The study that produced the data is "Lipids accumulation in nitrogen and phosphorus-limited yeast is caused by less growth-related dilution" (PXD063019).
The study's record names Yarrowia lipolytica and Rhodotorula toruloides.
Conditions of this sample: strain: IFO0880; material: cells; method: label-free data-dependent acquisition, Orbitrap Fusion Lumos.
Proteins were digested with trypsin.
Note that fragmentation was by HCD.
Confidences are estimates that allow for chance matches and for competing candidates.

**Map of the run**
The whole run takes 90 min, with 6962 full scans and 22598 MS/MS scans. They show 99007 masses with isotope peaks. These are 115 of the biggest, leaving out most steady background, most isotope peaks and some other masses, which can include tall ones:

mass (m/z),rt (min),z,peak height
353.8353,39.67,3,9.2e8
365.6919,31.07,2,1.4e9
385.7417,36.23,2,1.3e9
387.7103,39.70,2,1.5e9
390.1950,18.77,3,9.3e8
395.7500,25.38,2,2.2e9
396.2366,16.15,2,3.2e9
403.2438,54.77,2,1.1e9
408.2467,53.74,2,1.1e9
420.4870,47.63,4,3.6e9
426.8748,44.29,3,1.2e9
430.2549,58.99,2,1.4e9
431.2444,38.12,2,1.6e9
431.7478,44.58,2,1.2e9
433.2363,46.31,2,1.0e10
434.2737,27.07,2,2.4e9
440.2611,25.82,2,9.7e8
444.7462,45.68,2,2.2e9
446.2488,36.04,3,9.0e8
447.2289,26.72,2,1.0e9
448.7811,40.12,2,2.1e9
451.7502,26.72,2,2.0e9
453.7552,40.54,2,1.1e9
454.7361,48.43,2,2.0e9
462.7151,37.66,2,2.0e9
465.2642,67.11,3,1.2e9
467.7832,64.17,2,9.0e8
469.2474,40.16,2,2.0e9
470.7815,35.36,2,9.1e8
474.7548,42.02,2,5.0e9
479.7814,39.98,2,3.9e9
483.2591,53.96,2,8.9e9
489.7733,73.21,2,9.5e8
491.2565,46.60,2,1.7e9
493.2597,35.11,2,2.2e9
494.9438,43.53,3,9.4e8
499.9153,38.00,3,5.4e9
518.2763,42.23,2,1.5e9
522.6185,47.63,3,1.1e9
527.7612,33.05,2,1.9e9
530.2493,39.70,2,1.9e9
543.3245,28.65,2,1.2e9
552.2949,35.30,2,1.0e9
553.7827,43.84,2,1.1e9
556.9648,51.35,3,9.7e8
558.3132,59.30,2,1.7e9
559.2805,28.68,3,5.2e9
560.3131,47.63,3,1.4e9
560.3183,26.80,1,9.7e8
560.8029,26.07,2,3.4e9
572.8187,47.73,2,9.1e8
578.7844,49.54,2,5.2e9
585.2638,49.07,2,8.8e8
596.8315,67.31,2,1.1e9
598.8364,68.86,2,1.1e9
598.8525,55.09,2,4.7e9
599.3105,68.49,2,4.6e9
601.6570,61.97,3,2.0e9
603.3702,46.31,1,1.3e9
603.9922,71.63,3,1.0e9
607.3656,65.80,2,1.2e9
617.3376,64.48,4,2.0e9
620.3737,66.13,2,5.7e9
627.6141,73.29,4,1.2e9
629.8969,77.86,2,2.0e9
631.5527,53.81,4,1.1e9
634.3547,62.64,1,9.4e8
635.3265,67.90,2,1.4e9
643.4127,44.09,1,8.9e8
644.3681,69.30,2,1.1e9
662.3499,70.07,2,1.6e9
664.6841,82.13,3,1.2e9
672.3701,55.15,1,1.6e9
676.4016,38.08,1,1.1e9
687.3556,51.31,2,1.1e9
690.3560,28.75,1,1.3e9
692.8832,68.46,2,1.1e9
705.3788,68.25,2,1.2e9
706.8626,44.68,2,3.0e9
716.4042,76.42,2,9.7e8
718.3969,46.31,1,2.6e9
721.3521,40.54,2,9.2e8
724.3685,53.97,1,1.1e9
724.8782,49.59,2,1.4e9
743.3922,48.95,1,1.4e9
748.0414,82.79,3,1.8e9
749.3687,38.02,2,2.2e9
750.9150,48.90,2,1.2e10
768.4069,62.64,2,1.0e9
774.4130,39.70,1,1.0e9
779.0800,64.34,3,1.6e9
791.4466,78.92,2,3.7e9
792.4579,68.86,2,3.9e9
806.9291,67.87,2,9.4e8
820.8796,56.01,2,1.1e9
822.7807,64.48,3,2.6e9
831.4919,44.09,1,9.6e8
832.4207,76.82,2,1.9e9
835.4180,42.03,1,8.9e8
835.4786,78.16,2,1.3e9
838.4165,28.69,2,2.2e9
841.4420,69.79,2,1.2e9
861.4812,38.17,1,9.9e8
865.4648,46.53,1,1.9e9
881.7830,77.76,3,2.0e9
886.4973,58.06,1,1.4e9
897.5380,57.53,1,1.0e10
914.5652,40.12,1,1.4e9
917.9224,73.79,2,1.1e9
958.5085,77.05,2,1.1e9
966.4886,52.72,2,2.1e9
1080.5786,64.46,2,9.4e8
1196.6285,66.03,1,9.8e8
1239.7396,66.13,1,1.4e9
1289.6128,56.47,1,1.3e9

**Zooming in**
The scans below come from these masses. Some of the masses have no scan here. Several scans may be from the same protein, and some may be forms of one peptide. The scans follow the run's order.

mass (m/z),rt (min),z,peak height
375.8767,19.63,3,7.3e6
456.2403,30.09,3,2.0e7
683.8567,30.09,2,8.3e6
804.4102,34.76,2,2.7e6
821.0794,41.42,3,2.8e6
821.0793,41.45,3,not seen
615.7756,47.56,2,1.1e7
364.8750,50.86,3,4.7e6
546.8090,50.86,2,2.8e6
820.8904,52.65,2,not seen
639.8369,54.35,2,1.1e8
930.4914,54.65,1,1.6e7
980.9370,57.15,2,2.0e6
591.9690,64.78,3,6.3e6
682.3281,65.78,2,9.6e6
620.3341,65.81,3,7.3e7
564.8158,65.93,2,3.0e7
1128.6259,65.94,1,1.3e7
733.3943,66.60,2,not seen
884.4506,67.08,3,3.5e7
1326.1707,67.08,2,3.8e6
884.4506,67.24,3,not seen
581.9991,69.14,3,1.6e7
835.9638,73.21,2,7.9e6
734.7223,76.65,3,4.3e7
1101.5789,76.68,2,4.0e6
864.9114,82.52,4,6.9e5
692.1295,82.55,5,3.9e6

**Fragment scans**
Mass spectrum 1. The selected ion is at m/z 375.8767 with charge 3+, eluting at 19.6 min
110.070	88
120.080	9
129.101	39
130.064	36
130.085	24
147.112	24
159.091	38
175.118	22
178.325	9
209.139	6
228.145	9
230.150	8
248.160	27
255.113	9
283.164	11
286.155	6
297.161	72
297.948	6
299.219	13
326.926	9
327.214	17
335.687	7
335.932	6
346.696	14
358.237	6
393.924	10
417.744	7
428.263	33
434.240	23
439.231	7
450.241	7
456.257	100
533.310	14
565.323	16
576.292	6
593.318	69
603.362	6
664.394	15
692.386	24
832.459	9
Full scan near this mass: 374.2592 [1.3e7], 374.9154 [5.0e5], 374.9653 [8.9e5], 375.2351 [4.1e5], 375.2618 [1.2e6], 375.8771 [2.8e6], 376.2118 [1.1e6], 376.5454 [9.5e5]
Call: RAVEHVWTK
Probability: 99%
Other contenders: n/a
From: PCI domain-containing protein (FGENESH: predicted gene_11.246, A0A0K3CJN9)
Assigned peaks:
110.070	88	immonium H
120.080	9	n/a
129.101	39	y1-H2O
130.064	36	n/a
130.085	24	y1-NH3
147.112	24	y1
159.091	38	immonium W
175.118	22	n/a
178.325	9	n/a
209.139	6	n/a
228.145	9	b2
230.150	8	y2-H2O
248.160	27	y2
255.113	9	n/a
283.164	11	n/a
286.155	6	int(VW)
297.161	72	b5^2+
297.948	6	n/a
299.219	13	a3
326.926	9	n/a
327.214	17	b3
335.687	7	y5^2+
335.932	6	n/a
346.696	14	b6^2+
358.237	6	n/a
393.924	10	n/a
417.744	7	n/a
428.263	33	a4
434.240	23	y3
439.231	7	b4-NH3
450.241	7	n/a
456.257	100	b4
533.310	14	y4
565.323	16	a5
576.292	6	b5-NH3
593.318	69	b5
603.362	6	n/a
664.394	15	a6
692.386	24	b6
832.459	9	n/a

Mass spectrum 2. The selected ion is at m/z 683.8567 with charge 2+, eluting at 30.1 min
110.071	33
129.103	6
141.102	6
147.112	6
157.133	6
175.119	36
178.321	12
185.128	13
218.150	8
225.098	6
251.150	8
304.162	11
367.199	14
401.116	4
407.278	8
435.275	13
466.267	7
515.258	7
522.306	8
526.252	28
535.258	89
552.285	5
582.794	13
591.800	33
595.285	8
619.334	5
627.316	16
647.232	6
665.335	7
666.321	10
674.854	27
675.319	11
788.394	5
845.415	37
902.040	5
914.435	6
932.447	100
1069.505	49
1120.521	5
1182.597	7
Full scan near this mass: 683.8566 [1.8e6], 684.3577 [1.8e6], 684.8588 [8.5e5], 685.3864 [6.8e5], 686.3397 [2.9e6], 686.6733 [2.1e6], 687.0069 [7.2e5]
Call: IAIHSGLNQEER
Probability: 99%
Other contenders: n/a
From: ATP-dependent RNA helicase SUB2 (RHTO0S_05e02608g, A0A061B046)
Assigned peaks:
110.071	33	immonium H
129.103	6	n/a
141.102	6	n/a
147.112	6	n/a
157.133	6	a2
175.119	36	y1
178.321	12	n/a
185.128	13	b2
218.150	8	n/a
225.098	6	int(HS)
251.150	8	int(IH)
304.162	11	y2
367.199	14	n/a
401.116	4	n/a
407.278	8	a4
435.275	13	b4
466.267	7	n/a
515.258	7	n/a
522.306	8	b5
526.252	28	y9-H2O^2+
535.258	89	y9^2+
552.285	5	n/a
582.794	13	y10-H2O^2+
591.800	33	y10^2+
595.285	8	n/a
619.334	5	n/a
627.316	16	y11^2+
647.232	6	n/a
665.335	7	n/a
666.321	10	n/a
674.854	27	precursor-H2O^2+
675.319	11	n/a
788.394	5	y6
845.415	37	y7
902.040	5	n/a
914.435	6	y8-H2O
932.447	100	y8
1069.505	49	y9
1120.521	5	n/a
1182.597	7	y10

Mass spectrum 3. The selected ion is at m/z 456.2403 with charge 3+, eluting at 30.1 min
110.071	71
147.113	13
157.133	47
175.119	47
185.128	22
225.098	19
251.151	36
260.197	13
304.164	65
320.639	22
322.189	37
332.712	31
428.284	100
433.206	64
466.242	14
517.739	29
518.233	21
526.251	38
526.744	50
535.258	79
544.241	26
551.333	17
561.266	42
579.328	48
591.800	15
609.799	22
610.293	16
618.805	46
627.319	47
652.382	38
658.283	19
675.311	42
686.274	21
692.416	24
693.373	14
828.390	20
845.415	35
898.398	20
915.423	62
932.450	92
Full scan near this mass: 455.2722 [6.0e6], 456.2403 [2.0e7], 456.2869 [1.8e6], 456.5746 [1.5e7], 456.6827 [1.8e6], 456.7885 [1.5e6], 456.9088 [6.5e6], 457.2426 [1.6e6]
The same neutral mass as scan 2, at another charge and at about the same time. The peaks in common include that scan's b2, y1, y2, y7, y8, y9^2+, y10^2+ and y11^2+.
Call: IAIHSGLNQEER
Probability: 99%
Other contenders: n/a
From: ATP-dependent RNA helicase SUB2 (RHTO0S_05e02608g, A0A061B046)
Assigned peaks:
110.071	71	immonium H
147.113	13	n/a
157.133	47	a2
175.119	47	y1
185.128	22	b2
225.098	19	int(HS)
251.151	36	int(IH)
260.197	13	n/a
304.164	65	y2
320.639	22	n/a
322.189	37	int(AIH)
332.712	31	n/a
428.284	100	n/a
433.206	64	y3
466.242	14	n/a
517.739	29	n/a
518.233	21	n/a
526.251	38	y9-H2O^2+
526.744	50	y9-NH3^2+
535.258	79	y9^2+
544.241	26	y4-NH3
551.333	17	a6
561.266	42	y4
579.328	48	b6
591.800	15	y10^2+
609.799	22	n/a
610.293	16	n/a
618.805	46	y11-NH3^2+
627.319	47	y11^2+
652.382	38	n/a
658.283	19	y5-NH3
675.311	42	y5
686.274	21	n/a
692.416	24	b7
693.373	14	n/a
828.390	20	y7-NH3
845.415	35	y7
898.398	20	n/a
915.423	62	y8-NH3
932.450	92	y8

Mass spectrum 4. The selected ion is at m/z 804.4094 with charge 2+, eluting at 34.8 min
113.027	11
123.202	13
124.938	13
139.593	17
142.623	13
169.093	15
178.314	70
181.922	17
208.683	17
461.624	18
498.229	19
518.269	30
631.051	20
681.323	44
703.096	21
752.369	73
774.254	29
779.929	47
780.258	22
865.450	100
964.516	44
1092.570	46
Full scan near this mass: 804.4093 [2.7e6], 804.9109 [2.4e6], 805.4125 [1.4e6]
Call: VSGGNTQVIAYSQQR
Probability: 90%
Other contenders: n/a
From: N(6)-L-threonylcarbamoyladenine synthase (FGENESH: predicted gene_5.292, A0A0K3CI45)
Assigned peaks:
113.027	11	n/a
123.202	13	n/a
124.938	13	n/a
139.593	17	n/a
142.623	13	n/a
169.093	15	n/a
178.314	70	n/a
181.922	17	n/a
208.683	17	n/a
461.624	18	n/a
498.229	19	b6-H2O
518.269	30	y4
631.051	20	n/a
681.323	44	y5
703.096	21	n/a
752.369	73	y6
774.254	29	n/a
779.929	47	n/a
780.258	22	n/a
865.450	100	y7
964.516	44	y8
1092.570	46	y9

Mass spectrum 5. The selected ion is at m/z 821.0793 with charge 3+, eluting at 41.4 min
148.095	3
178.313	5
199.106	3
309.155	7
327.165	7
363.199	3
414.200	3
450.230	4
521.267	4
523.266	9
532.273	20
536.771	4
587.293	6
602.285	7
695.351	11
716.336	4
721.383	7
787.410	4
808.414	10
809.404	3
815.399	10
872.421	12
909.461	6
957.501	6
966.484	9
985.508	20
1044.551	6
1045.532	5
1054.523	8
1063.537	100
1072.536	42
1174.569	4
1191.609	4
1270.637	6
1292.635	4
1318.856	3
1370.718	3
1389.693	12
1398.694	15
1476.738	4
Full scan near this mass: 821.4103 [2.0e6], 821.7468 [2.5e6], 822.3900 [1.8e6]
Call: TRQTDNVGLSPTQPGTSSLASSTR
Probability: 99%
Other contenders: n/a
From: FGENESH: predicted gene_1.494 protein (FGENESH: predicted gene_1.494, A0A0K3C729)
Assigned peaks:
148.095	3	n/a
178.313	5	n/a
199.106	3	int(PT)
309.155	7	int(PTQ-H2O)
327.165	7	int(PTQ)
363.199	3	y3
414.200	3	int(SPTQ)
450.230	4	y4
521.267	4	y5
523.266	9	y11-H2O^2+
532.273	20	y11^2+
536.771	4	b10^2+
587.293	6	y12-H2O^2+
602.285	7	b5
695.351	11	y14^2+
716.336	4	b6
721.383	7	y7
787.410	4	a7
808.414	10	y8
809.404	3	n/a
815.399	10	b7
872.421	12	b8
909.461	6	y9
957.501	6	n/a
966.484	9	y10
985.508	20	b9
1044.551	6	n/a
1045.532	5	y11-H2O
1054.523	8	b10-H2O
1063.537	100	y11
1072.536	42	b10
1174.569	4	y12-NH3
1191.609	4	n/a
1270.637	6	b12
1292.635	4	y13
1318.856	3	n/a
1370.718	3	n/a
1389.693	12	y14
1398.694	15	b13
1476.738	4	y15

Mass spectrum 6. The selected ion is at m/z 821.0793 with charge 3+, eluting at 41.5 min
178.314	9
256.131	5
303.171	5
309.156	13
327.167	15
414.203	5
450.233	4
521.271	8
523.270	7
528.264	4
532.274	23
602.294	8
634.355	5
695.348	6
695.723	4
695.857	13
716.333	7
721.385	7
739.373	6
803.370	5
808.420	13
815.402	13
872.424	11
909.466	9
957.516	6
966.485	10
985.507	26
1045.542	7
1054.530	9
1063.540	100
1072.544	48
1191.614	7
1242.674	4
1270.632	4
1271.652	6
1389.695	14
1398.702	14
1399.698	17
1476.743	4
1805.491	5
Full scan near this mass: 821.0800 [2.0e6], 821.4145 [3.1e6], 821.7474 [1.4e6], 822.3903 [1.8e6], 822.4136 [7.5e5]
The same precursor as scan 5 and at about the same time. Shared peaks include that scan's y8, y9, y10, y11, y11^2+, y14, y14^2+ and y15.
Call: TRQTDNVGLSPTQPGTSSLASSTR
Probability: 99%
Other contenders: n/a
From: FGENESH: predicted gene_1.494 protein (FGENESH: predicted gene_1.494, A0A0K3C729)
Assigned peaks:
178.314	9	n/a
256.131	5	int(PGT)
303.171	5	n/a
309.156	13	int(PTQ-H2O)
327.167	15	int(PTQ)
414.203	5	int(SPTQ)
450.233	4	y4
521.271	8	y5
523.270	7	y11-H2O^2+
528.264	4	b10-NH3^2+
532.274	23	y11^2+
602.294	8	b5
634.355	5	y6
695.348	6	y14^2+
695.723	4	n/a
695.857	13	n/a
716.333	7	b6
721.385	7	y7
739.373	6	b14-H2O^2+
803.370	5	n/a
808.420	13	y8
815.402	13	b7
872.424	11	b8
909.466	9	y9
957.516	6	a9
966.485	10	y10
985.507	26	b9
1045.542	7	y11-H2O
1054.530	9	b10-H2O
1063.540	100	y11
1072.544	48	b10
1191.614	7	y12
1242.674	4	n/a
1270.632	4	b12
1271.652	6	n/a
1389.695	14	y14
1398.702	14	b13
1399.698	17	b13 iso1
1476.743	4	y15
1805.491	5	n/a

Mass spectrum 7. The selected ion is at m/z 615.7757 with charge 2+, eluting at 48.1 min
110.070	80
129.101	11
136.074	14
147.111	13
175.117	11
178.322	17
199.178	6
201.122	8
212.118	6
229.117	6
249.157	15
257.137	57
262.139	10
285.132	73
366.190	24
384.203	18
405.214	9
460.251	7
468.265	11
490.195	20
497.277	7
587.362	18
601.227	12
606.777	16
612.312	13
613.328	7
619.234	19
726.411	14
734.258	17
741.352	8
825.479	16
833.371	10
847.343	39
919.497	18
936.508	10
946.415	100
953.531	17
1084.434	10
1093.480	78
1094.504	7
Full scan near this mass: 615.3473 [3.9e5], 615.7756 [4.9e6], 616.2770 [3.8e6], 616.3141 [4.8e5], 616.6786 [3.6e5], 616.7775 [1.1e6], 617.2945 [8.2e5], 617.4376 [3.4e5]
Call: HFVLDEC[+125.0477]DK
Probability: 99%
Other contenders: n/a
From: ATP-dependent RNA helicase SUB2 (RHTO0S_05e02608g, A0A061B046)
Assigned peaks:
110.070	80	immonium H
129.101	11	y1-H2O
136.074	14	n/a
147.111	13	y1
175.117	11	n/a
178.322	17	n/a
199.178	6	n/a
201.122	8	int(LD-CO)
212.118	6	n/a
229.117	6	int(LD)
249.157	15	n/a
257.137	57	a2
262.139	10	y2
285.132	73	b2
366.190	24	b3-H2O
384.203	18	b3
405.214	9	n/a
460.251	7	n/a
468.265	11	n/a
490.195	20	y3
497.277	7	b4
587.362	18	n/a
601.227	12	y4-H2O
606.777	16	n/a
612.312	13	b5
613.328	7	n/a
619.234	19	y4
726.411	14	n/a
734.258	17	y5
741.352	8	b6
825.479	16	n/a
833.371	10	n/a
847.343	39	y6
919.497	18	n/a
936.508	10	n/a
946.415	100	y7
953.531	17	n/a
1084.434	10	b8
1093.480	78	y8
1094.504	7	n/a

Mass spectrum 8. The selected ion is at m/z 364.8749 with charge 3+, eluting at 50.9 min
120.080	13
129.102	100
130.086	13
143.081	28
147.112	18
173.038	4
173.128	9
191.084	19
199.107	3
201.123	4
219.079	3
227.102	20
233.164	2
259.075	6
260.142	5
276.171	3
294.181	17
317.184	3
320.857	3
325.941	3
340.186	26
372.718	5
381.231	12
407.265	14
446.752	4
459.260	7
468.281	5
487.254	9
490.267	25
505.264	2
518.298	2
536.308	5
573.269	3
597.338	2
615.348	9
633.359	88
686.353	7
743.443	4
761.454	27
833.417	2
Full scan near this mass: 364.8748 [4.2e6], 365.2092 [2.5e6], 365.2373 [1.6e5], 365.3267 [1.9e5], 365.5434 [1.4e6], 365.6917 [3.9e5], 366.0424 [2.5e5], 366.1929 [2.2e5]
Call: LSMKPELFK
Probability: 99%
Other contenders: n/a
From: Replication factor C subunit 4 (RHTO0S_08e02564g, A0A061B0W2)
Assigned peaks:
120.080	13	immonium F
129.102	100	y1-H2O
130.086	13	y1-NH3
143.081	28	n/a
147.112	18	y1
173.038	4	n/a
173.128	9	a2
191.084	19	int(SM-CO)
199.107	3	int(PE-CO)
201.123	4	b2
219.079	3	int(SM)
227.102	20	int(PE)
233.164	2	n/a
259.075	6	n/a
260.142	5	y4-NH3^2+
276.171	3	y2-H2O
294.181	17	y2
317.184	3	y5^2+
320.857	3	n/a
325.941	3	n/a
340.186	26	int(PEL)
372.718	5	y6-NH3^2+
381.231	12	y6^2+
407.265	14	y3
446.752	4	y7^2+
459.260	7	n/a
468.281	5	int(KPEL)
487.254	9	int(PELF)
490.267	25	y8^2+
505.264	2	n/a
518.298	2	y4-H2O
536.308	5	y4
573.269	3	n/a
597.338	2	n/a
615.348	9	y5-H2O
633.359	88	y5
686.353	7	b6
743.443	4	y6-H2O
761.454	27	y6
833.417	2	n/a

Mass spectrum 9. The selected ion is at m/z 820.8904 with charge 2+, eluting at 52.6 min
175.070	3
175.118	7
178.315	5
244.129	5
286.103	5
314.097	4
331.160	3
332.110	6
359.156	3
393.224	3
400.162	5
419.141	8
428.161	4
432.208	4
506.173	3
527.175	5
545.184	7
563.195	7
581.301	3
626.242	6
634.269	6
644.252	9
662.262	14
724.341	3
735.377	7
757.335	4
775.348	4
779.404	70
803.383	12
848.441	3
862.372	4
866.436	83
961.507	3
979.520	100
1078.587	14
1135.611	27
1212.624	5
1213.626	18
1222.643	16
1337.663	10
Call: SSEDSGVLSPTSTAFR
Probability: 99%
Other contenders: n/a
From: FGENESH: predicted gene_1.494 protein (FGENESH: predicted gene_1.494, A0A0K3C729)
Assigned peaks:
175.070	3	b2
175.118	7	y1
178.315	5	n/a
244.129	5	int(SGV)
286.103	5	b3-H2O
314.097	4	int(SED-H2O)
331.160	3	n/a
332.110	6	int(SED)
359.156	3	int(DSGV)
393.224	3	y3
400.162	5	n/a
419.141	8	b4
428.161	4	n/a
432.208	4	n/a
506.173	3	b5
527.175	5	n/a
545.184	7	b6-H2O
563.195	7	b6
581.301	3	y5
626.242	6	n/a
634.269	6	a7
644.252	9	b7-H2O
662.262	14	b7
724.341	3	n/a
735.377	7	n/a
757.335	4	b8-H2O
775.348	4	b8
779.404	70	y7
803.383	12	n/a
848.441	3	n/a
862.372	4	b9
866.436	83	y8
961.507	3	y9-H2O
979.520	100	y9
1078.587	14	y10
1135.611	27	y11
1212.624	5	n/a
1213.626	18	n/a
1222.643	16	y12
1337.663	10	y13

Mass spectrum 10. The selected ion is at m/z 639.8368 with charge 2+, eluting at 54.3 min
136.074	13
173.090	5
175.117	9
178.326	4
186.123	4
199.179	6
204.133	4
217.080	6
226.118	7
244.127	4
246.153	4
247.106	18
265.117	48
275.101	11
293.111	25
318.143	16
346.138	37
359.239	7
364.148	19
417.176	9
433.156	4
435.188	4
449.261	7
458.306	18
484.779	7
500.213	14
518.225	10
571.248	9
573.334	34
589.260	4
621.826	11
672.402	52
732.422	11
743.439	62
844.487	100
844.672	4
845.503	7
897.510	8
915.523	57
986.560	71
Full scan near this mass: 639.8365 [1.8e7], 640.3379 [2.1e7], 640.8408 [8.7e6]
Call: EYAATAVDVIAR
Probability: 99%
Other contenders: n/a
From: Glycerol-3-phosphate dehydrogenase (FGENESH: predicted gene_14.256, A0A0K3CQV9)
Assigned peaks:
136.074	13	immonium Y
173.090	5	int(AT)
175.117	9	y1
178.326	4	n/a
186.123	4	n/a
199.179	6	n/a
204.133	4	n/a
217.080	6	n/a
226.118	7	int(AAT-H2O)
244.127	4	int(AAT)
246.153	4	y2
247.106	18	n/a
265.117	48	a2
275.101	11	b2-H2O
293.111	25	b2
318.143	16	n/a
346.138	37	b3-H2O
359.239	7	y3
364.148	19	b3
417.176	9	b4-H2O
433.156	4	n/a
435.188	4	b4
449.261	7	y9-H2O^2+
458.306	18	y4
484.779	7	y10-H2O^2+
500.213	14	n/a
518.225	10	b5-H2O
571.248	9	n/a
573.334	34	y5
589.260	4	b6-H2O
621.826	11	n/a
672.402	52	y6
732.422	11	n/a
743.439	62	y7
844.487	100	y8
844.672	4	n/a
845.503	7	n/a
897.510	8	y9-H2O
915.523	57	y9
986.560	71	y10

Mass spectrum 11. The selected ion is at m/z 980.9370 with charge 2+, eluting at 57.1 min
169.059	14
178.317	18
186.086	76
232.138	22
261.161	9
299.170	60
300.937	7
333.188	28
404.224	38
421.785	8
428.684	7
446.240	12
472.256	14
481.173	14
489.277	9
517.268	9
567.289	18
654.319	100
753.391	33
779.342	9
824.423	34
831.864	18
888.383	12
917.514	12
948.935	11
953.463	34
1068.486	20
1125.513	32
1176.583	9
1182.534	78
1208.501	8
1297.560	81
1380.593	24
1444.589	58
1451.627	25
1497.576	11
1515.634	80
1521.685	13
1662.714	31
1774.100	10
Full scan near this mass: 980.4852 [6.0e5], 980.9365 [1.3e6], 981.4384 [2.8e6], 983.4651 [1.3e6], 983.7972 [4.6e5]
Call: GQLFAM[+15.9949]DGGDEAVSYATGR
Probability: 99%
Other contenders: n/a
From: PCI domain-containing protein (FGENESH: predicted gene_11.246, A0A0K3CJN9)
Assigned peaks:
169.059	14	b2-NH3
178.317	18	n/a
186.086	76	b2
232.138	22	y2
261.161	9	int(LF)
299.170	60	b3
300.937	7	n/a
333.188	28	y3
404.224	38	y4
421.785	8	n/a
428.684	7	n/a
446.240	12	b4
472.256	14	n/a
481.173	14	int(FAM[+15.9949]D)
489.277	9	a5
517.268	9	b5
567.289	18	y5
654.319	100	y6
753.391	33	y7
779.342	9	b7
824.423	34	y8
831.864	18	y16^2+
888.383	12	y17^2+
917.514	12	n/a
948.935	11	precursor-CH4SO^2+
953.463	34	y9
1068.486	20	y10
1125.513	32	y11
1176.583	9	n/a
1182.534	78	y12
1208.501	8	b12
1297.560	81	y13
1380.593	24	y14-CH4SO
1444.589	58	y14
1451.627	25	y15-CH4SO
1497.576	11	n/a
1515.634	80	y15
1521.685	13	n/a
1662.714	31	y16
1774.100	10	n/a

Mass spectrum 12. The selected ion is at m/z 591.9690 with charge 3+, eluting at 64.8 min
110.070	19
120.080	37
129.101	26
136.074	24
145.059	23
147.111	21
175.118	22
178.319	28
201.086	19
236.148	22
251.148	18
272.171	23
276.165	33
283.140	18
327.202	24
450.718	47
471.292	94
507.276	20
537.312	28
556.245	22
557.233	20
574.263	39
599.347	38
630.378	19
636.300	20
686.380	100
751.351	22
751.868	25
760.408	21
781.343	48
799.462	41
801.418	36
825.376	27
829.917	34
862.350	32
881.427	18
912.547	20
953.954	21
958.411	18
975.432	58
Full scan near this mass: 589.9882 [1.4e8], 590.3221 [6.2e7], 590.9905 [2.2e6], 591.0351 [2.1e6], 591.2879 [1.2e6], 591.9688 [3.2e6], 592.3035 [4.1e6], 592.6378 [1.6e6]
Call: DGNC[+125.0477]PHIIISGAPGIGK
Probability: 99%
Other contenders: n/a
From: Replication factor C subunit 4 (RHTO0S_08e02564g, A0A061B0W2)
Assigned peaks:
110.070	19	immonium H
120.080	37	n/a
129.101	26	y1-H2O
136.074	24	n/a
145.059	23	a2
147.111	21	y1
175.118	22	n/a
178.319	28	n/a
201.086	19	n/a
236.148	22	y5^2+
251.148	18	int(HI)
272.171	23	n/a
276.165	33	n/a
283.140	18	int(GAPG)
327.202	24	n/a
450.718	47	n/a
471.292	94	y5
507.276	20	n/a
537.312	28	n/a
556.245	22	n/a
557.233	20	n/a
574.263	39	n/a
599.347	38	y7
630.378	19	y13^2+
636.300	20	n/a
686.380	100	y8
751.351	22	n/a
751.868	25	n/a
760.408	21	n/a
781.343	48	n/a
799.462	41	y9
801.418	36	y15^2+
825.376	27	n/a
829.917	34	n/a
862.350	32	b7
881.427	18	n/a
912.547	20	y10
953.954	21	n/a
958.411	18	b8-NH3
975.432	58	b8

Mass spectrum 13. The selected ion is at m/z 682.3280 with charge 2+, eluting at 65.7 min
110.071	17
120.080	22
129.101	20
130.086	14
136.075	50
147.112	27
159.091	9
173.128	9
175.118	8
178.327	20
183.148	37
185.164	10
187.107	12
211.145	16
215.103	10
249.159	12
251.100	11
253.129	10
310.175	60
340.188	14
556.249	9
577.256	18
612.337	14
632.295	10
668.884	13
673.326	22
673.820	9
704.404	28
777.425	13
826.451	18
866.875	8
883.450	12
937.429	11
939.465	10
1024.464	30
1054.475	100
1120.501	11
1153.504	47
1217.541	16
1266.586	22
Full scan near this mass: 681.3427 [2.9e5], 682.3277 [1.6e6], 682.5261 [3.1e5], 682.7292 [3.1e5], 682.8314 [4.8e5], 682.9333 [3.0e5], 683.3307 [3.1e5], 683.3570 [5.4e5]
Call: PLESGSRPDDYK
Probability: 99%
Other contenders: n/a
From: PCI domain-containing protein (FGENESH: predicted gene_11.246, A0A0K3CJN9)
Assigned peaks:
110.071	17	n/a
120.080	22	n/a
129.101	20	y1-H2O
130.086	14	y1-NH3
136.075	50	immonium Y
147.112	27	y1
159.091	9	n/a
173.128	9	n/a
175.118	8	n/a
178.327	20	n/a
183.148	37	a2
185.164	10	n/a
187.107	12	n/a
211.145	16	b2
215.103	10	n/a
249.159	12	n/a
251.100	11	n/a
253.129	10	n/a
310.175	60	y2
340.188	14	b3
556.249	9	n/a
577.256	18	y10^2+
612.337	14	n/a
632.295	10	n/a
668.884	13	n/a
673.326	22	precursor-H2O^2+
673.820	9	precursor-NH3^2+
704.404	28	n/a
777.425	13	n/a
826.451	18	n/a
866.875	8	n/a
883.450	12	n/a
937.429	11	y8
939.465	10	n/a
1024.464	30	y9
1054.475	100	b10
1120.501	11	n/a
1153.504	47	y10
1217.541	16	b11
1266.586	22	y11

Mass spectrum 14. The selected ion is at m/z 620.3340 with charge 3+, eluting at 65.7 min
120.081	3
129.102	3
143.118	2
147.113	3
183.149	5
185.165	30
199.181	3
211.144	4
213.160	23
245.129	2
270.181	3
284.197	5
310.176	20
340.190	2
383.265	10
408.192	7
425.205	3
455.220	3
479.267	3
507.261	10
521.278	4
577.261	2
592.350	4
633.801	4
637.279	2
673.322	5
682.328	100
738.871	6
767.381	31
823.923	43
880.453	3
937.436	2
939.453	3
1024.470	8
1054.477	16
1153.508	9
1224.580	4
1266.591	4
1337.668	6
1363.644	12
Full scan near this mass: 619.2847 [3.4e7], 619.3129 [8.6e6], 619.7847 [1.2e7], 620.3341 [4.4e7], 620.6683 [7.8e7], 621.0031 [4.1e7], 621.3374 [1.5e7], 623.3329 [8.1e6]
Relative to scan 13, this peptide measures about 495.34 Da heavier. Shared peaks include scan 13's y1, y2, y8, y9, y10, y10^2+ and y11.
Call: VLIGIPLESGSRPDDYK
Probability: 99%
Other contenders: n/a
From: PCI domain-containing protein (FGENESH: predicted gene_11.246, A0A0K3CJN9)
Assigned peaks:
120.081	3	n/a
129.102	3	y1-H2O
143.118	2	n/a
147.113	3	y1
183.149	5	int(IP-CO)
185.165	30	a2
199.181	3	n/a
211.144	4	int(IP)
213.160	23	b2
245.129	2	n/a
270.181	3	n/a
284.197	5	int(LIG)
310.176	20	y2
340.190	2	n/a
383.265	10	b4
408.192	7	n/a
425.205	3	y3
455.220	3	n/a
479.267	3	n/a
507.261	10	n/a
521.278	4	n/a
577.261	2	y10^2+
592.350	4	n/a
633.801	4	y11^2+
637.279	2	y5
673.322	5	y12-H2O^2+
682.328	100	y12^2+
738.871	6	y13^2+
767.381	31	y14^2+
823.923	43	y15^2+
880.453	3	n/a
937.436	2	y8
939.453	3	n/a
1024.470	8	y9
1054.477	16	n/a
1153.508	9	y10
1224.580	4	n/a
1266.591	4	y11
1337.668	6	n/a
1363.644	12	y12

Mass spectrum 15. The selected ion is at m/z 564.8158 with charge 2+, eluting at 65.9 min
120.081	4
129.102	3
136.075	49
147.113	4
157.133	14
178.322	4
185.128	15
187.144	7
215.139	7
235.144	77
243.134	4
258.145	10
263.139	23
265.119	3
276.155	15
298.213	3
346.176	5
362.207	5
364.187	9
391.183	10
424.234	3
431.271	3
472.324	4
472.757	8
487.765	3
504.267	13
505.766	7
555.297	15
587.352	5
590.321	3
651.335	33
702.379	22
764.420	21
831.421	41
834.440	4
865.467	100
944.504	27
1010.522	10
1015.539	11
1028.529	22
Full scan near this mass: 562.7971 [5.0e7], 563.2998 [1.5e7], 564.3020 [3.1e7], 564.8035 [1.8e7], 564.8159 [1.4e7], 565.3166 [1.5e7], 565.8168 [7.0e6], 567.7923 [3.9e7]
Call: LAIEDDLLAR
Probability: 99%
Other contenders: n/a
From: Glycerol-3-phosphate dehydrogenase (FGENESH: predicted gene_14.256, A0A0K3CQV9)
Assigned peaks:
120.081	4	n/a
129.102	3	n/a
136.075	49	n/a
147.113	4	n/a
157.133	14	a2
178.322	4	n/a
185.128	15	b2
187.144	7	n/a
215.139	7	int(IE-CO)
235.144	77	n/a
243.134	4	int(IE)
258.145	10	n/a
263.139	23	n/a
265.119	3	n/a
276.155	15	n/a
298.213	3	b3
346.176	5	n/a
362.207	5	n/a
364.187	9	n/a
391.183	10	n/a
424.234	3	n/a
431.271	3	n/a
472.324	4	y4
472.757	8	y8^2+
487.765	3	n/a
504.267	13	n/a
505.766	7	n/a
555.297	15	n/a
587.352	5	y5
590.321	3	n/a
651.335	33	n/a
702.379	22	y6
764.420	21	n/a
831.421	41	y7
834.440	4	n/a
865.467	100	b8-H2O
944.504	27	y8
1010.522	10	n/a
1015.539	11	y9
1028.529	22	n/a
Likely interfering peptide: VYTLFLDEK (2+), giving y1 147.113, b2 263.139, y2 276.155, b3 364.187, y3 391.183, y4 504.267, y5 651.335, y6 764.420, y8 1028.529

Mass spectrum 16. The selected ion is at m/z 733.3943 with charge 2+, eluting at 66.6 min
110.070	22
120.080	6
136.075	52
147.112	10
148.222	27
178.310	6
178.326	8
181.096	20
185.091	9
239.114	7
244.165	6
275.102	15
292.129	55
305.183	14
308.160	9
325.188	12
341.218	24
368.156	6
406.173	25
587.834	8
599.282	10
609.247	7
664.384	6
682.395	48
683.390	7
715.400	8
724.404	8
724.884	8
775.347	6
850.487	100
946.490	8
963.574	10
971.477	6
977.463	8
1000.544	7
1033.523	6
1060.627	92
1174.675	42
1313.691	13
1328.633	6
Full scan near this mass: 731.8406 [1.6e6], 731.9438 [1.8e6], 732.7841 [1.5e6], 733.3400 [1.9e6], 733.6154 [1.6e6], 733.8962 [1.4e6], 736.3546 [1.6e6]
Call: YQNPLPAPPFPPK
Probability: 99%
Other contenders: n/a
From: RNA polymerase II-associated protein (FGENESH: predicted gene_1.240, A0A0K3C479)
Assigned peaks:
110.070	22	n/a
120.080	6	immonium F
136.075	52	immonium Y
147.112	10	y1
148.222	27	n/a
178.310	6	n/a
178.326	8	n/a
181.096	20	n/a
185.091	9	n/a
239.114	7	n/a
244.165	6	y2
275.102	15	b2-NH3
292.129	55	b2
305.183	14	n/a
308.160	9	n/a
325.188	12	int(NPL)
341.218	24	y3
368.156	6	n/a
406.173	25	b3
587.834	8	y11^2+
599.282	10	b5-NH3
609.247	7	n/a
664.384	6	n/a
682.395	48	y6
683.390	7	n/a
715.400	8	n/a
724.404	8	precursor-H2O^2+
724.884	8	precursor-NH3^2+
775.347	6	n/a
850.487	100	y8
946.490	8	n/a
963.574	10	y9
971.477	6	n/a
977.463	8	n/a
1000.544	7	n/a
1033.523	6	n/a
1060.627	92	y10
1174.675	42	y11
1313.691	13	n/a
1328.633	6	n/a

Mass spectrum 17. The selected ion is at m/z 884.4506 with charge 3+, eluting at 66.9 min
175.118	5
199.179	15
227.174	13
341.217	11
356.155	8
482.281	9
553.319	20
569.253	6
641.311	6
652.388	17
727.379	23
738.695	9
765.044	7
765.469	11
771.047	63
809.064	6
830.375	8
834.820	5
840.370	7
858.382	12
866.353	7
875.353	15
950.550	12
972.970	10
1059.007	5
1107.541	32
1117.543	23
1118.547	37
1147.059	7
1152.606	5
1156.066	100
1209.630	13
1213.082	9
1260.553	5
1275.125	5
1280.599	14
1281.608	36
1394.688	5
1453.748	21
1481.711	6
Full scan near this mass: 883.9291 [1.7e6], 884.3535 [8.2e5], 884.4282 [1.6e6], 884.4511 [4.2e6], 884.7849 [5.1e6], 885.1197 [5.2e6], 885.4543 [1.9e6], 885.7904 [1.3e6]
Call: LLNPPTASDTSTPFGSDGQLVAGHIR
Probability: 99%
Other contenders: n/a
From: BY PROTMAP: gi|472583580|gb|EMS21213.1| DUF602 family, zinc finger protein [Rhodosporidium toruloides NP11] gi|647396940|emb|CDR39667.1| RHTO0S04e07624g1_1 [Rhodosporidium toruloides] (FGENESH: predicted gene_1.305, A0A0K3C4C7)
Assigned peaks:
175.118	5	y1
199.179	15	a2
227.174	13	b2
341.217	11	b3
356.155	8	n/a
482.281	9	y4
553.319	20	y5
569.253	6	int(PPTASD)
641.311	6	n/a
652.388	17	y6
727.379	23	y14^2+
738.695	9	n/a
765.044	7	n/a
765.469	11	y7
771.047	63	y23^3+
809.064	6	y24^3+
830.375	8	n/a
834.820	5	n/a
840.370	7	n/a
858.382	12	n/a
866.353	7	n/a
875.353	15	n/a
950.550	12	y9
972.970	10	y19^2+
1059.007	5	y21^2+
1107.541	32	y22^2+
1117.543	23	n/a
1118.547	37	n/a
1147.059	7	y23-H2O^2+
1152.606	5	y11
1156.066	100	y23^2+
1209.630	13	y12
1213.082	9	y24^2+
1260.553	5	n/a
1275.125	5	n/a
1280.599	14	n/a
1281.608	36	n/a
1394.688	5	n/a
1453.748	21	y14
1481.711	6	b15-H2O

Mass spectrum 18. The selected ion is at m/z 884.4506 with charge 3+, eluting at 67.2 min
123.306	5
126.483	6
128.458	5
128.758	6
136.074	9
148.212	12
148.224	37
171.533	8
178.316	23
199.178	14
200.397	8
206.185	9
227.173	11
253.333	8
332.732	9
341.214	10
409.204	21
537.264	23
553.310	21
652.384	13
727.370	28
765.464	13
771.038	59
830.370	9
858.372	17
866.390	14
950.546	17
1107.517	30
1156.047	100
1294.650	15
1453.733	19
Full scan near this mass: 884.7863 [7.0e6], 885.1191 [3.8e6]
Same precursor as scan 17 and at about the same time. The peaks in common include that scan's y6, y7, y9, y14, y14^2+, y22^2+, y23^2+ and y23^3+.
Call: LLNPPTASDTSTPFGSDGQLVAGHIR
Probability: 90%
Other contenders: n/a
From: BY PROTMAP: gi|472583580|gb|EMS21213.1| DUF602 family, zinc finger protein [Rhodosporidium toruloides NP11] gi|647396940|emb|CDR39667.1| RHTO0S04e07624g1_1 [Rhodosporidium toruloides] (FGENESH: predicted gene_1.305, A0A0K3C4C7)
Assigned peaks:
123.306	5	n/a
126.483	6	n/a
128.458	5	n/a
128.758	6	n/a
136.074	9	n/a
148.212	12	n/a
148.224	37	n/a
171.533	8	n/a
178.316	23	n/a
199.178	14	a2
200.397	8	n/a
206.185	9	n/a
227.173	11	b2
253.333	8	n/a
332.732	9	n/a
341.214	10	b3
409.204	21	n/a
537.264	23	n/a
553.310	21	y5
652.384	13	y6
727.370	28	y14^2+
765.464	13	y7
771.038	59	y23^3+
830.370	9	n/a
858.372	17	n/a
866.390	14	n/a
950.546	17	y9
1107.517	30	y22^2+
1156.047	100	y23^2+
1294.650	15	n/a
1453.733	19	y14

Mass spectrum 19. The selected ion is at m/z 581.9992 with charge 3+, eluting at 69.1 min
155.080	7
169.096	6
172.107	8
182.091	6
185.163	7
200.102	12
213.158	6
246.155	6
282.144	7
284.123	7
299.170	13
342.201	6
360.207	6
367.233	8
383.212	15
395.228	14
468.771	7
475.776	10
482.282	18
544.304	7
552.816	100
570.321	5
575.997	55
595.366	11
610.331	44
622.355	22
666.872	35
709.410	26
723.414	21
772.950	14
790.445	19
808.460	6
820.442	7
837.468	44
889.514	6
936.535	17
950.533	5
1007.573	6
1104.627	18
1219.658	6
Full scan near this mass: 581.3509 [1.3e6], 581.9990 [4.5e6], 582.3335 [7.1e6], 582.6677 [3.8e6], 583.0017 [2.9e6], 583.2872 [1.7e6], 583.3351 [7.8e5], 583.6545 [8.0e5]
Call: QAVLLDPAVQNLVHAR
Probability: 99%
Other contenders: n/a
From: FGENESH: predicted gene_6.312 protein (FGENESH: predicted gene_6.312, A0A0K3CCP4)
Assigned peaks:
155.080	7	n/a
169.096	6	int(PA)
172.107	8	a2
182.091	6	b2-H2O
185.163	7	int(VL-CO)
200.102	12	b2
213.158	6	int(VL)
246.155	6	y2
282.144	7	b3-NH3
284.123	7	int(DPA)
299.170	13	b3
342.201	6	int(LLD)
360.207	6	n/a
367.233	8	n/a
383.212	15	y3
395.228	14	b4-NH3
468.771	7	y8^2+
475.776	10	n/a
482.282	18	y4
544.304	7	y10-NH3^2+
552.816	100	y10^2+
570.321	5	n/a
575.997	55	precursor-H2O^3+
595.366	11	y5
610.331	44	y11^2+
622.355	22	b6-H2O
666.872	35	y12^2+
709.410	26	y6
723.414	21	y13^2+
772.950	14	y14^2+
790.445	19	b8-H2O
808.460	6	b8
820.442	7	y7-NH3
837.468	44	y7
889.514	6	b9-H2O
936.535	17	y8
950.533	5	n/a
1007.573	6	y9
1104.627	18	y10
1219.658	6	y11

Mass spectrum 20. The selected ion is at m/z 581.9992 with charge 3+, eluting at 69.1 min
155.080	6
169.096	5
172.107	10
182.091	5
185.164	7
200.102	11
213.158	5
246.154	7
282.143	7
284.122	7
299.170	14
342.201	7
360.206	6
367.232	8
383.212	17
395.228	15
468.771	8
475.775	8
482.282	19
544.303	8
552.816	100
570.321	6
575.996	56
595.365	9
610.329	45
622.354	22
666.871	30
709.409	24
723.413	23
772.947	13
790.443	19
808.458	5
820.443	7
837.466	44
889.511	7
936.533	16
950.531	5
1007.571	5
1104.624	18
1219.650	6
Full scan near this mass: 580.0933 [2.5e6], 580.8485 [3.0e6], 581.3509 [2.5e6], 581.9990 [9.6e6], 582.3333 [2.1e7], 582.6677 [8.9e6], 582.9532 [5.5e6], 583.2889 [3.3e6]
The same precursor as scan 19 and at about the same time. The peaks in common include that scan's y9, y10, y10^2+, y11, y11^2+, y12^2+, y13^2+ and y14^2+.
Call: QAVLLDPAVQNLVHAR
Probability: 99%
Other contenders: n/a
From: FGENESH: predicted gene_6.312 protein (FGENESH: predicted gene_6.312, A0A0K3CCP4)
Assigned peaks:
155.080	6	n/a
169.096	5	int(PA)
172.107	10	a2
182.091	5	b2-H2O
185.164	7	int(VL-CO)
200.102	11	b2
213.158	5	int(VL)
246.154	7	y2
282.143	7	b3-NH3
284.122	7	int(DPA)
299.170	14	b3
342.201	7	int(LLD)
360.206	6	n/a
367.232	8	n/a
383.212	17	y3
395.228	15	b4-NH3
468.771	8	y8^2+
475.775	8	n/a
482.282	19	y4
544.303	8	y10-NH3^2+
552.816	100	y10^2+
570.321	6	n/a
575.996	56	precursor-H2O^3+
595.365	9	y5
610.329	45	y11^2+
622.354	22	b6-H2O
666.871	30	y12^2+
709.409	24	y6
723.413	23	y13^2+
772.947	13	y14^2+
790.443	19	b8-H2O
808.458	5	b8
820.443	7	y7-NH3
837.466	44	y7
889.511	7	b9-H2O
936.533	16	y8
950.531	5	n/a
1007.571	5	y9
1104.624	18	y10
1219.650	6	y11

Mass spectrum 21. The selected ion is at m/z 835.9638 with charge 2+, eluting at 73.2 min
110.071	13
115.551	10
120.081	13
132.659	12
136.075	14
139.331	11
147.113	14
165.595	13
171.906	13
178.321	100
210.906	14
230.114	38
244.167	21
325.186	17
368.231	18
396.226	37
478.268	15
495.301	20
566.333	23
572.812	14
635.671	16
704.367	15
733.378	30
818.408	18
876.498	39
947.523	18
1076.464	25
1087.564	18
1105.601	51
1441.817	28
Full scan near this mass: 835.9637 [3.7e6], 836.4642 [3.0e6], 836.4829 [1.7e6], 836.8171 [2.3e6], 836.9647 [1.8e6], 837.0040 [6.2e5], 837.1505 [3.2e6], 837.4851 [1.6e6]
Call: APNLVAPASGVHITLPN
Probability: 90%
Other contenders: n/a
From: Glycerol-3-phosphate dehydrogenase (FGENESH: predicted gene_14.256, A0A0K3CQV9)
Assigned peaks:
110.071	13	immonium H
115.551	10	n/a
120.081	13	n/a
132.659	12	n/a
136.075	14	n/a
139.331	11	n/a
147.113	14	n/a
165.595	13	n/a
171.906	13	n/a
178.321	100	n/a
210.906	14	n/a
230.114	38	y2
244.167	21	n/a
325.186	17	y3-H2O
368.231	18	a4
396.226	37	b4
478.268	15	b5-NH3
495.301	20	n/a
566.333	23	b6
572.812	14	n/a
635.671	16	n/a
704.367	15	n/a
733.378	30	n/a
818.408	18	n/a
876.498	39	n/a
947.523	18	n/a
1076.464	25	n/a
1087.564	18	n/a
1105.601	51	y11
1441.817	28	b15

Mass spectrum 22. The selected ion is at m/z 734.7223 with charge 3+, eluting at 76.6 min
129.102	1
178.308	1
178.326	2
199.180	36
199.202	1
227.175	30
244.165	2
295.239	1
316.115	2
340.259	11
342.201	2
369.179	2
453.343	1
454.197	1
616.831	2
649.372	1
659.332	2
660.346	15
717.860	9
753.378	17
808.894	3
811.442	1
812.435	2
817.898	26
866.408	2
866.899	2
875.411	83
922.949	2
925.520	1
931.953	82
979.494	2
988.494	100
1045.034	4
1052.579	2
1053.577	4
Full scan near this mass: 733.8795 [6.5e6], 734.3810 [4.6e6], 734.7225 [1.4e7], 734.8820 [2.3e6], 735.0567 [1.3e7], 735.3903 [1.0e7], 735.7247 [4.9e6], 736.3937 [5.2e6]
Call: LIILDEADSMTTGAQQALRR
Probability: 90%
Other contenders: n/a
From: Replication factor C subunit 4 (RHTO0S_08e02564g, A0A061B0W2)
Assigned peaks:
129.102	1	n/a
178.308	1	n/a
178.326	2	n/a
199.180	36	a2
199.202	1	n/a
227.175	30	b2
244.165	2	n/a
295.239	1	n/a
316.115	2	int(DEA)
340.259	11	b3
342.201	2	int(ILD)
369.179	2	n/a
453.343	1	b4
454.197	1	n/a
616.831	2	y11^2+
649.372	1	n/a
659.332	2	y18^3+
660.346	15	y12^2+
717.860	9	y13^2+
753.378	17	y14^2+
808.894	3	y15-H2O^2+
811.442	1	n/a
812.435	2	n/a
817.898	26	y15^2+
866.408	2	y16-H2O^2+
866.899	2	y16-NH3^2+
875.411	83	y16^2+
922.949	2	y17-H2O^2+
925.520	1	n/a
931.953	82	y17^2+
979.494	2	y18-H2O^2+
988.494	100	y18^2+
1045.034	4	y19^2+
1052.579	2	n/a
1053.577	4	n/a

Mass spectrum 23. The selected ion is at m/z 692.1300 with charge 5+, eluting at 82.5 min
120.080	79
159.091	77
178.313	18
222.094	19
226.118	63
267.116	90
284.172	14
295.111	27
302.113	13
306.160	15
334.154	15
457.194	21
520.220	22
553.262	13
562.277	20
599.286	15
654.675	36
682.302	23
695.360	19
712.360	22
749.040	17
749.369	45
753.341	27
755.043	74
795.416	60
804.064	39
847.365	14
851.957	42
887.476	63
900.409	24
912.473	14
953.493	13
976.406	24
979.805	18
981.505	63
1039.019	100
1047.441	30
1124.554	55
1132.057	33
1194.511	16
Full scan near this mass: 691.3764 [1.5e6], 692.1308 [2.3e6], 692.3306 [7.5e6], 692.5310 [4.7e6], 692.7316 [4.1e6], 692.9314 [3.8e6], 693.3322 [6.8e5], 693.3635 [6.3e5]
Call: MYPQPTEEAFWDGMAISLHKPDSILEGEHK
Probability: 99%
Other contenders: n/a
From: RNA polymerase II-associated protein (FGENESH: predicted gene_1.240, A0A0K3C479)
Assigned peaks:
120.080	79	immonium F
159.091	77	immonium W
178.313	18	n/a
222.094	19	n/a
226.118	63	int(PQ)
267.116	90	a2
284.172	14	y2
295.111	27	b2
302.113	13	int(WD)
306.160	15	int(FW-CO)
334.154	15	int(FW)
457.194	21	int(PTEE)
520.220	22	b4
553.262	13	int(PQPTE)
562.277	20	n/a
599.286	15	n/a
654.675	36	y18^3+
682.302	23	int(PQPTEE)
695.360	19	y12^2+
712.360	22	y6
749.040	17	n/a
749.369	45	n/a
753.341	27	n/a
755.043	74	y20^3+
795.416	60	y14^2+
804.064	39	y21^3+
847.365	14	b7
851.957	42	y15^2+
887.476	63	y16^2+
900.409	24	n/a
912.473	14	y8
953.493	13	n/a
976.406	24	b8
979.805	18	y26^3+
981.505	63	y18^2+
1039.019	100	y19^2+
1047.441	30	b9
1124.554	55	y10
1132.057	33	y20^2+
1194.511	16	b10

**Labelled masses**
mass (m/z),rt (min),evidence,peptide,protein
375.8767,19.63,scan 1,RAVEHVWTK,PCI domain-containing protein (A0A0K3CJN9)
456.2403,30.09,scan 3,IAIHSGLNQEER,ATP-dependent RNA helicase SUB2 (A0A061B046)
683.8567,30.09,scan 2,IAIHSGLNQEER,ATP-dependent RNA helicase SUB2 (A0A061B046)
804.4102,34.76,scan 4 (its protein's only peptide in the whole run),VSGGNTQVIAYSQQR,N(6)-L-threonylcarbamoyladenine synthase (A0A0K3CI45) (rests on one peptide)
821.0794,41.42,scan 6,TRQTDNVGLSPTQPGTSSLASSTR,FGENESH: predicted gene_1.494 protein (A0A0K3C729)
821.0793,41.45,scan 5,TRQTDNVGLSPTQPGTSSLASSTR,FGENESH: predicted gene_1.494 protein (A0A0K3C729)
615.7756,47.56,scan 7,HFVLDEC[+125.0477]DK,ATP-dependent RNA helicase SUB2 (A0A061B046)
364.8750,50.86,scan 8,LSMKPELFK,Replication factor C subunit 4 (A0A061B0W2)
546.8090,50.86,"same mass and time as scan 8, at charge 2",LSMKPELFK,Replication factor C subunit 4 (A0A061B0W2)
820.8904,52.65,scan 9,SSEDSGVLSPTSTAFR,FGENESH: predicted gene_1.494 protein (A0A0K3C729)
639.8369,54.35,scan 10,EYAATAVDVIAR,Glycerol-3-phosphate dehydrogenase (A0A0K3CQV9)
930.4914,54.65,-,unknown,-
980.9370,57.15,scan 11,GQLFAM[+15.9949]DGGDEAVSYATGR,PCI domain-containing protein (A0A0K3CJN9)
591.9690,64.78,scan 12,DGNC[+125.0477]PHIIISGAPGIGK,Replication factor C subunit 4 (A0A061B0W2)
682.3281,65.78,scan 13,PLESGSRPDDYK,PCI domain-containing protein (A0A0K3CJN9)
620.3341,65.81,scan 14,VLIGIPLESGSRPDDYK,PCI domain-containing protein (A0A0K3CJN9)
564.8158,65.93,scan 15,LAIEDDLLAR,Glycerol-3-phosphate dehydrogenase (A0A0K3CQV9)
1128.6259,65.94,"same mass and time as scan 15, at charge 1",LAIEDDLLAR,Glycerol-3-phosphate dehydrogenase (A0A0K3CQV9)
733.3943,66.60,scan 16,YQNPLPAPPFPPK,RNA polymerase II-associated protein (A0A0K3C479)
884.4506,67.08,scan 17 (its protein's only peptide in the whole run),LLNPPTASDTSTPFGSDGQLVAGHIR,"BY PROTMAP: gi|472583580|gb|EMS21213.1| DUF602 family, zinc finger protein [Rhodosporidium toruloides NP11] gi|647396940|emb|CDR39667.1| RHTO0S04e07624g1_1 [Rhodosporidium toruloides] (A0A0K3C4C7) (rests on one peptide)"
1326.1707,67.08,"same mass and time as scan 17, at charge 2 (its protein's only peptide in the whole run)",LLNPPTASDTSTPFGSDGQLVAGHIR,"BY PROTMAP: gi|472583580|gb|EMS21213.1| DUF602 family, zinc finger protein [Rhodosporidium toruloides NP11] gi|647396940|emb|CDR39667.1| RHTO0S04e07624g1_1 [Rhodosporidium toruloides] (A0A0K3C4C7) (rests on one peptide)"
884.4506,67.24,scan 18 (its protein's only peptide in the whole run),LLNPPTASDTSTPFGSDGQLVAGHIR,"BY PROTMAP: gi|472583580|gb|EMS21213.1| DUF602 family, zinc finger protein [Rhodosporidium toruloides NP11] gi|647396940|emb|CDR39667.1| RHTO0S04e07624g1_1 [Rhodosporidium toruloides] (A0A0K3C4C7) (rests on one peptide)"
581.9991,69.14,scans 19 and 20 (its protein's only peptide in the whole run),QAVLLDPAVQNLVHAR,FGENESH: predicted gene_6.312 protein (A0A0K3CCP4) (rests on one peptide)
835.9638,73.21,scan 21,APNLVAPASGVHITLPN,Glycerol-3-phosphate dehydrogenase (A0A0K3CQV9)
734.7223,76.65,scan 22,LIILDEADSMTTGAQQALRR,Replication factor C subunit 4 (A0A061B0W2)
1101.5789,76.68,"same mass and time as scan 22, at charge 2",LIILDEADSMTTGAQQALRR,Replication factor C subunit 4 (A0A061B0W2)
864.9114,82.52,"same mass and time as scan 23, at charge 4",MYPQPTEEAFWDGMAISLHKPDSILEGEHK,RNA polymerase II-associated protein (A0A0K3C479)
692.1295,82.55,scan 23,MYPQPTEEAFWDGMAISLHKPDSILEGEHK,RNA polymerase II-associated protein (A0A0K3C479)

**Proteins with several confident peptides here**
- Scans 1, 11, 13 and 14: 4 peptides of PCI domain-containing protein (FGENESH: predicted gene_11.246, A0A0K3CJN9). These scans cover residues 794-821 and 1115-1131 of its 1445 residues.
- Scans 2, 3 and 7: 2 peptides of ATP-dependent RNA helicase SUB2 (RHTO0S_05e02608g, A0A061B046). These scans cover residues 207-215 and 330-341 of its 441 residues.
- Scans 5, 6 and 9: 2 peptides of FGENESH: predicted gene_1.494 protein (FGENESH: predicted gene_1.494, A0A0K3C729). These scans cover residues 533-556 and 752-767 of its 2698 residues.
- Scans 8, 12 and 22: 3 peptides of Replication factor C subunit 4 (RHTO0S_08e02564g, A0A061B0W2). These scans cover residues 59-75, 131-150 and 342-350 of its 359 residues.
- Scans 10, 15 and 21: 3 peptides of Glycerol-3-phosphate dehydrogenase (FGENESH: predicted gene_14.256, A0A0K3CQV9). These scans cover residues 332-348, 572-583 and 655-664 of its 1351 residues.
- Scans 16 and 23: 2 peptides of RNA polymerase II-associated protein (FGENESH: predicted gene_1.240, A0A0K3C479). These scans cover residues 17-29 and 378-407 of its 463 residues.